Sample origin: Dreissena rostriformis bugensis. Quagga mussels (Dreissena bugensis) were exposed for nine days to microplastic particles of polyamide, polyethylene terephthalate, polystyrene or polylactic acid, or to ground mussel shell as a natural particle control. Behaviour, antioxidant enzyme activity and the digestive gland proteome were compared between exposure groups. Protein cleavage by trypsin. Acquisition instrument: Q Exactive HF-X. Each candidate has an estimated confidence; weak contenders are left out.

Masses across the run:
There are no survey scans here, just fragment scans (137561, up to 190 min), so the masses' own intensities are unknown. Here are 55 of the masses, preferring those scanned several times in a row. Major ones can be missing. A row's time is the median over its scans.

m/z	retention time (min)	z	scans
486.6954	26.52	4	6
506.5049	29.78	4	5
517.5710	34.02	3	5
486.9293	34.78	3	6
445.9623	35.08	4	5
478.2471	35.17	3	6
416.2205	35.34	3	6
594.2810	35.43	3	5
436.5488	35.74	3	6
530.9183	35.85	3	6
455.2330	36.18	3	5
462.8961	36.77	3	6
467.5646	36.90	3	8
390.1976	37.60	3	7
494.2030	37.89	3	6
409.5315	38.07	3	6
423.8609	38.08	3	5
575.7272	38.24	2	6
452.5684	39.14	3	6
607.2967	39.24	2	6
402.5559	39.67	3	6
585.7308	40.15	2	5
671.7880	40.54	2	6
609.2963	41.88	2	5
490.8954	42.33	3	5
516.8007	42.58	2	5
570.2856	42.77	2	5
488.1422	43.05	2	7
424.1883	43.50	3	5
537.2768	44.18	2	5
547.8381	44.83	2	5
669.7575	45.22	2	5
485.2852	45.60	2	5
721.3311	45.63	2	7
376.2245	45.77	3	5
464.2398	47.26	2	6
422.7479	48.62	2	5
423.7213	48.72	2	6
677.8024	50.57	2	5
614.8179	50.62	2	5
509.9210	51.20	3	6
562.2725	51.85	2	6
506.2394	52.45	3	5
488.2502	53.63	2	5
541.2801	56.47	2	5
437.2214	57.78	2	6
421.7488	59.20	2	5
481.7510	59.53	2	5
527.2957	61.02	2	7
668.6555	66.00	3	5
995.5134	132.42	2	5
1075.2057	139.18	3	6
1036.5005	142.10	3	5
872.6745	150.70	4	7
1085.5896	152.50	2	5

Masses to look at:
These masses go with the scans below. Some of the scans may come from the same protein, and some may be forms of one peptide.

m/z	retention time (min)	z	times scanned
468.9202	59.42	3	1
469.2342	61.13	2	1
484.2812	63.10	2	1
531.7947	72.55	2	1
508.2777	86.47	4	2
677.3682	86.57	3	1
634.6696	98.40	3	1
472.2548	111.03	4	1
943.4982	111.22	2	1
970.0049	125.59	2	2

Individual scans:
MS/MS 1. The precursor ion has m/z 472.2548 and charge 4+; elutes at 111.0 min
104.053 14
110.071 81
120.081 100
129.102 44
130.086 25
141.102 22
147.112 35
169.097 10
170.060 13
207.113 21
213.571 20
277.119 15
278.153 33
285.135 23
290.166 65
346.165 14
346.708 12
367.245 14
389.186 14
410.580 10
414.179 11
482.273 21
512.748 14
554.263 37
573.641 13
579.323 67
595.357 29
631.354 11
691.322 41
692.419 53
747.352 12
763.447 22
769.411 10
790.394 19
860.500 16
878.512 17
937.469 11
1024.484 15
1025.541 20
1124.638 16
Leading candidate: APIRPDIVSFVHFEMK, probability 99%
Source protein: Large ribosomal subunit protein uL4 C-terminal domain-containing protein (DPMN_106586, A0A9D4QJX5, Dreissena polymorpha)
Peak assignments:
- 120.081: immonium F
- 110.071: immonium H
- 579.323: PIRPD internal
- 129.102: y1-H2O
- 691.322: y5
- 554.263: y4
- 147.112: y1
- 278.153: y2
- 130.086: y1-NH3
- 285.135: HF internal
- 763.447: b7
- 141.102: a2
- 482.273: IRPD internal
- 790.394: y6
- 1024.484: y8
- 277.119: FE internal
- 367.245: PIR internal
- 512.748: y8 2+
- 389.186: y3-H2O
- 104.053: immonium M
- 346.165: y5 2+
- 414.179: HFE internal
- 169.097: b2

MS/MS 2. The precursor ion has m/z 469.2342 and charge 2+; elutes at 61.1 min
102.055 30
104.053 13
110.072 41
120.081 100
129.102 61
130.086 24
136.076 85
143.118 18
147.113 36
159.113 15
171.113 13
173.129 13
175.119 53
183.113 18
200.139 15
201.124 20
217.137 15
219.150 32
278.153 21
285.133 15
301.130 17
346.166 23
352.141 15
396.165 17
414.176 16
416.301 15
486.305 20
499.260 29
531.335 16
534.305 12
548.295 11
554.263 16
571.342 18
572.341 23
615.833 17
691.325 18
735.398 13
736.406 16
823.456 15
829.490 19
Against scan 1, this peptide measures about 948.54 Da lighter. The peaks in common include scan 1's y1, y2, y4, y5 and y5 2+.
Leading candidate: FVHFEMK, probability 95%
Source protein: Large ribosomal subunit protein uL4 C-terminal domain-containing protein (DPMN_106586, A0A9D4QJX5, Dreissena polymorpha)
Peak assignments:
- 120.081: immonium F
- 129.102: y1-H2O
- 110.072: immonium H
- 147.113: y1
- 219.150: a2
- 102.055: immonium E
- 130.086: y1-NH3
- 346.166: y5 2+
- 278.153: y2
- 691.325: y5
- 396.165: HFE-H2O internal
- 554.263: y4
- 414.176: HFE internal
- 104.053: immonium M

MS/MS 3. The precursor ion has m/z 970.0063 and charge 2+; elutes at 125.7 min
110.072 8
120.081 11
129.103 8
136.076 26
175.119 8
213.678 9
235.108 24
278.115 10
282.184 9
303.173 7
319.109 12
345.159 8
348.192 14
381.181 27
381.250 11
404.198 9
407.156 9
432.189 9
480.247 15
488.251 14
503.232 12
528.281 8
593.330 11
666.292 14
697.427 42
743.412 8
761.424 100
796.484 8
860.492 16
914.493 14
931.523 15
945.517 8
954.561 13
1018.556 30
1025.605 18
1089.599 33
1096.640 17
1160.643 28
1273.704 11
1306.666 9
Leading candidate: YALC[Carbamidomethyl]SALAASAVPALVM[Oxidation]SK, probability 99%
Source protein: Large ribosomal subunit protein uL4 C-terminal domain-containing protein (DPMN_106586, A0A9D4QJX5, Dreissena polymorpha)
Peak assignments:
- 761.424: y7
- 697.427: y7-CH4SO
- 1089.599: y11
- 1018.556: y10
- 1160.643: y12
- 381.181: y3
- 136.076: immonium Y
- 235.108: b2
- 1025.605: y11-CH4SO
- 1096.640: y12-CH4SO
- 860.492: y8
- 931.523: y9
- 480.247: y4
- 666.292: b6
- 348.192: b3
- 954.561: y10-CH4SO
- 319.109: C[Carbamidomethyl]SA internal
- 593.330: y5
- 381.250: VPAL internal
- 432.189: ALC[Carbamidomethyl]S internal
- 345.159: ALC[Carbamidomethyl] internal
- 743.412: y7-H2O
- 129.103: y1-H2O

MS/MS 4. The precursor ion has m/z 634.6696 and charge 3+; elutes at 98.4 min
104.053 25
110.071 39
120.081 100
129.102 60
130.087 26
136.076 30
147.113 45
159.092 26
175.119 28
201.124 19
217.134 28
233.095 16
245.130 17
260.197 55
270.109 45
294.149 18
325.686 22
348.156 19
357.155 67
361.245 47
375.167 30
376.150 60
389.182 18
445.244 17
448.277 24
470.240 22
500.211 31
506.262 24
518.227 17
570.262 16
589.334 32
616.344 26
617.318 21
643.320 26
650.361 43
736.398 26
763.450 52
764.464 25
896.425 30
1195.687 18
Compared with scan 1, the neutral mass is about 16.00 Da heavier. The peaks in common include that scan's b7 and y1. Moved by the same mass: that scan's y2 to 294.149, y4 to 570.262.
Leading candidate: APIRPDIVSFVHFEM[Oxidation]K, probability 90%
Source protein: Large ribosomal subunit protein uL4 C-terminal domain-containing protein (DPMN_106586, A0A9D4QJX5, Dreissena polymorpha)
Peak assignments:
- 120.081: immonium F
- 129.102: y1-H2O
- 763.450: b7
- 147.113: y1
- 650.361: b6
- 110.071: immonium H
- 643.320: y5-CH4SO
- 130.087: y1-NH3
- 104.053: immonium M
- 506.262: y4-CH4SO
- 325.686: b6 2+
- 294.149: y2
- 1195.687: b11
- 570.262: y4

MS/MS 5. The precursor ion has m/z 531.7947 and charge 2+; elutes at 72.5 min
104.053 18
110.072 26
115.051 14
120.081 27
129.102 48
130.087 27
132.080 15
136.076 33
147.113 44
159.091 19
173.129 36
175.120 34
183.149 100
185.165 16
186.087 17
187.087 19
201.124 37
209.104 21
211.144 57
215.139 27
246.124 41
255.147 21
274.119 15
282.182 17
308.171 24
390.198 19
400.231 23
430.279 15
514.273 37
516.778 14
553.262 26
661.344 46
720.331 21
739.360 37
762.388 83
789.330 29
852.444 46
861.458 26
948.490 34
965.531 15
Leading candidate: PLLSVYNEK, probability 99%
Source protein: Large ribosomal subunit protein uL4 C-terminal domain-containing protein (DPMN_106586, A0A9D4QJX5, Dreissena polymorpha)
Peak assignments:
- 183.149: a2
- 211.144: b2
- 129.102: y1-H2O
- 852.444: y7
- 147.113: y1
- 739.360: y6
- 136.076: immonium Y
- 130.087: y1-NH3
- 553.262: y4
- 390.198: y3
- 965.531: y8

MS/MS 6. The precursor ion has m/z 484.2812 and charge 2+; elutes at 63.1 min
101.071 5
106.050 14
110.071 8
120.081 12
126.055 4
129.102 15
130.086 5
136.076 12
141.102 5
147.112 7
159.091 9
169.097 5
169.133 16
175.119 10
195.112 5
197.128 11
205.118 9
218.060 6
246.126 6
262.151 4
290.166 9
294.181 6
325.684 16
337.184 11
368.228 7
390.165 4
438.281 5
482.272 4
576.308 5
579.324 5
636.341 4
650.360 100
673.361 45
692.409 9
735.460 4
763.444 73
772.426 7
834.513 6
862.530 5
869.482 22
Against scan 4, the neutral mass is about 934.44 Da lighter. The peaks in common include scan 4's b6, b6 2+ and b7.
Leading candidate: APIRPDIVS, probability 99%
Source protein: Large ribosomal subunit protein uL4 C-terminal domain-containing protein (DPMN_106586, A0A9D4QJX5, Dreissena polymorpha)
Peak assignments:
- 650.360: b6
- 763.444: b7
- 325.684: b6 2+
- 106.050: y1
- 692.409: PIRPDI internal
- 205.118: y2
- 438.281: b4
- 579.324: PIRPD internal
- 141.102: a2
- 169.097: b2
- 482.272: IRPD internal

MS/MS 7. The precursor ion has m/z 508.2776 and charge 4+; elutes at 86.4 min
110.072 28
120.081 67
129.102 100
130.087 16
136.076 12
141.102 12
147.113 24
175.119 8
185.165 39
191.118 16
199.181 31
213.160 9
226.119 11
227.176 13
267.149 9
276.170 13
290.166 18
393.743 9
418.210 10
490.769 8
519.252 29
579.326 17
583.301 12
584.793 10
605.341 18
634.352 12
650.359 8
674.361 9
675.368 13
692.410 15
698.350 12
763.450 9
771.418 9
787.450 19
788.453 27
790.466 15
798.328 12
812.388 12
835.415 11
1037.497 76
Relative to scan 4, the neutral mass is about 128.09 Da heavier. The peaks in common include scan 4's b6, b7 and y1. Shifted by that mass: that scan's y4 to 698.350 (y5 here).
Leading candidate: APIRPDIVSFVHFEM[Oxidation]KK, probability 90%
Source protein: Large ribosomal subunit protein uL4 C-terminal domain-containing protein (DPMN_106586, A0A9D4QJX5, Dreissena polymorpha)
Peak assignments:
- 129.102: y1-H2O
- 120.081: immonium F
- 110.072: immonium H
- 147.113: y1
- 579.326: PIRPD internal
- 130.087: y1-NH3
- 692.410: PIRPDI internal
- 634.352: y5-CH4SO
- 698.350: y5
- 141.102: a2
- 835.415: y6
- 418.210: y6 2+
- 584.793: y9 2+
- 771.418: y6-CH4SO
- 763.450: b7
- 650.359: b6

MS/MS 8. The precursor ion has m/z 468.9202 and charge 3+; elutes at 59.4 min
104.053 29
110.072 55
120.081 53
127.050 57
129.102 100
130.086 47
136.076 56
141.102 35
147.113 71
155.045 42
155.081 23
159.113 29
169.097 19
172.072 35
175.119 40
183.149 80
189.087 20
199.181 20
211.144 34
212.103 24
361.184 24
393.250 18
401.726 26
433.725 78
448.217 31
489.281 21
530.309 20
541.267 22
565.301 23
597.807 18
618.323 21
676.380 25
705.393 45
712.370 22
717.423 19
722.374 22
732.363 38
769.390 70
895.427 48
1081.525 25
Compared with scan 5, this peptide measures about 342.16 Da heavier. Recurring here: that scan's b2. Shifted by that mass: scan 5's y1 to 489.281 (y4 here), y3 to 732.363 (y6 here), y4 to 895.427 (y7 here), y6 to 1081.525 (y9 here).
Leading candidate: PLLSVYNEKGER, probability 99%
Source protein: Large ribosomal subunit protein uL4 C-terminal domain-containing protein (DPMN_106586, A0A9D4QJX5, Dreissena polymorpha)
Peak assignments:
- 183.149: a2
- 136.076: immonium Y
- 895.427: y7
- 175.119: y1
- 732.363: y6
- 211.144: b2
- 448.217: y7 2+
- 1081.525: y9
- 361.184: y3
- 541.267: y9 2+
- 489.281: y4
- 618.323: y5
- 393.250: b4-H2O
- 597.807: y10 2+

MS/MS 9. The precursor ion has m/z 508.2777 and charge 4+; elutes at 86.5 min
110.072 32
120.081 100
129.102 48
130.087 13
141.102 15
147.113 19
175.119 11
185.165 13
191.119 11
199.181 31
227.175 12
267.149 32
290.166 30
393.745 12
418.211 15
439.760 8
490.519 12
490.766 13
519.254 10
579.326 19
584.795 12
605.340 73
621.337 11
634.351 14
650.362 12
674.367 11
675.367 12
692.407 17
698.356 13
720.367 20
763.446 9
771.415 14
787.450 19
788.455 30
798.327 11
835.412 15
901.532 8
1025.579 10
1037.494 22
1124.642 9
The same precursor as scan 7 and at about the same time. Shared peaks include scan 7's b6, b7, y1, y5, y6, y6 2+ and y9 2+.
Leading candidate: APIRPDIVSFVHFEM[Oxidation]KK, probability 90%
Source protein: Large ribosomal subunit protein uL4 C-terminal domain-containing protein (DPMN_106586, A0A9D4QJX5, Dreissena polymorpha)
Peak assignments:
- 120.081: immonium F
- 129.102: y1-H2O
- 110.072: immonium H
- 147.113: y1
- 579.326: PIRPD internal
- 692.407: PIRPDI internal
- 141.102: a2
- 418.211: y6 2+
- 835.412: y6
- 771.415: y6-CH4SO
- 698.356: y5
- 130.087: y1-NH3
- 490.766: y16 4+ 13C
- 584.795: y9 2+
- 650.362: b6
- 490.519: y16 4+
- 621.337: y15 3+
- 763.446: b7

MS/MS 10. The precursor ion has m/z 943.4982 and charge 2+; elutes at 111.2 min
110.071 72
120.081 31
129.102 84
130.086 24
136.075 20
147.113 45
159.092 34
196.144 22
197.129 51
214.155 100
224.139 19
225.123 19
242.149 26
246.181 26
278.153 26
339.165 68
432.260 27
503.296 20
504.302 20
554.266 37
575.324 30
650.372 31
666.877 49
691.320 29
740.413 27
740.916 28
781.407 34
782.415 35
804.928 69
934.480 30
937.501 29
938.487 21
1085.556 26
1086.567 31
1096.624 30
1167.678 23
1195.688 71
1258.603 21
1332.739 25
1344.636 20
Same neutral mass as scan 1, in a different charge state and at about the same time. Shared peaks include scan 1's y1, y2, y4 and y5.
Leading candidate: APIRPDIVSFVHFEMK, probability 90%
Source protein: Large ribosomal subunit protein uL4 C-terminal domain-containing protein (DPMN_106586, A0A9D4QJX5, Dreissena polymorpha)
Peak assignments:
- 129.102: y1-H2O
- 110.071: immonium H
- 1195.688: b11
- 804.928: b14 2+
- 666.877: b12 2+
- 147.113: y1
- 554.266: y4
- 120.081: immonium F
- 650.372: b6
- 1096.624: b10
- 934.480: parent-H2O 2+
- 691.320: y5
- 740.916: b13 2+ 13C
- 740.413: b13 2+
- 278.153: y2
- 1332.739: b12
- 130.086: y1-NH3

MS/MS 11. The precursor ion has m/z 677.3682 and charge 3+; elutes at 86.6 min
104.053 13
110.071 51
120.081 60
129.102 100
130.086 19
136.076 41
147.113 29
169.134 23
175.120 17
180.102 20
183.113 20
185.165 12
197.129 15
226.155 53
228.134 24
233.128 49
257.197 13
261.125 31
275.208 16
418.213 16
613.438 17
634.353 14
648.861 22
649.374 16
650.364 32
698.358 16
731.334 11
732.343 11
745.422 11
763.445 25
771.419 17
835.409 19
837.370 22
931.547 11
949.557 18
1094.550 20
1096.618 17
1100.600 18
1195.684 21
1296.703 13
The same neutral mass as scan 9, in a different charge state and at about the same time. The peaks in common include scan 9's b6, b7, y1, y5, y6 and y6 2+.
Leading candidate: APIRPDIVSFVHFEM[Oxidation]KK, probability 99%
Source protein: Large ribosomal subunit protein uL4 C-terminal domain-containing protein (DPMN_106586, A0A9D4QJX5, Dreissena polymorpha)
Peak assignments:
- 129.102: y1-H2O
- 120.081: immonium F
- 110.071: immonium H
- 650.364: b6
- 147.113: y1
- 763.445: b7
- 1195.684: b11
- 835.409: y6
- 130.086: y1-NH3
- 949.557: b9
- 771.419: y6-CH4SO
- 1096.618: b10
- 698.358: y5
- 418.213: y6 2+
- 275.208: y2
- 634.353: y5-CH4SO
- 257.197: y2-H2O
- 104.053: immonium M
- 931.547: b9-H2O

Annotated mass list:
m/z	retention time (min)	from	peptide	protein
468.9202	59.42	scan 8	PLLSVYNEKGER	Large ribosomal subunit protein uL4 C-terminal domain-containing protein (A0A9D4QJX5)
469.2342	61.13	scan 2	FVHFEMK	Large ribosomal subunit protein uL4 C-terminal domain-containing protein (A0A9D4QJX5)
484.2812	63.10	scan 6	APIRPDIVS	Large ribosomal subunit protein uL4 C-terminal domain-containing protein (A0A9D4QJX5)
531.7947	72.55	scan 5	PLLSVYNEK	Large ribosomal subunit protein uL4 C-terminal domain-containing protein (A0A9D4QJX5)
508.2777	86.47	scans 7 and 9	APIRPDIVSFVHFEM[Oxidation]KK	Large ribosomal subunit protein uL4 C-terminal domain-containing protein (A0A9D4QJX5)
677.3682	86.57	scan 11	APIRPDIVSFVHFEM[Oxidation]KK	Large ribosomal subunit protein uL4 C-terminal domain-containing protein (A0A9D4QJX5)
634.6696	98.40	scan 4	APIRPDIVSFVHFEM[Oxidation]K	Large ribosomal subunit protein uL4 C-terminal domain-containing protein (A0A9D4QJX5)
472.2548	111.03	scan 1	APIRPDIVSFVHFEMK	Large ribosomal subunit protein uL4 C-terminal domain-containing protein (A0A9D4QJX5)
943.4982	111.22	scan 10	APIRPDIVSFVHFEMK	Large ribosomal subunit protein uL4 C-terminal domain-containing protein (A0A9D4QJX5)
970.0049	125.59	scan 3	YALC[Carbamidomethyl]SALAASAVPALVM[Oxidation]SK	Large ribosomal subunit protein uL4 C-terminal domain-containing protein (A0A9D4QJX5)

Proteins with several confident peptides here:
- Scans 1, 2, 3, 4, 5, 6, 7, 8, 9, 10 and 11: 7 peptides of Large ribosomal subunit protein uL4 C-terminal domain-containing protein (DPMN_106586, A0A9D4QJX5, Dreissena polymorpha). These scans cover residues 4-15, 28-44 and 120-138 of its 382 residues.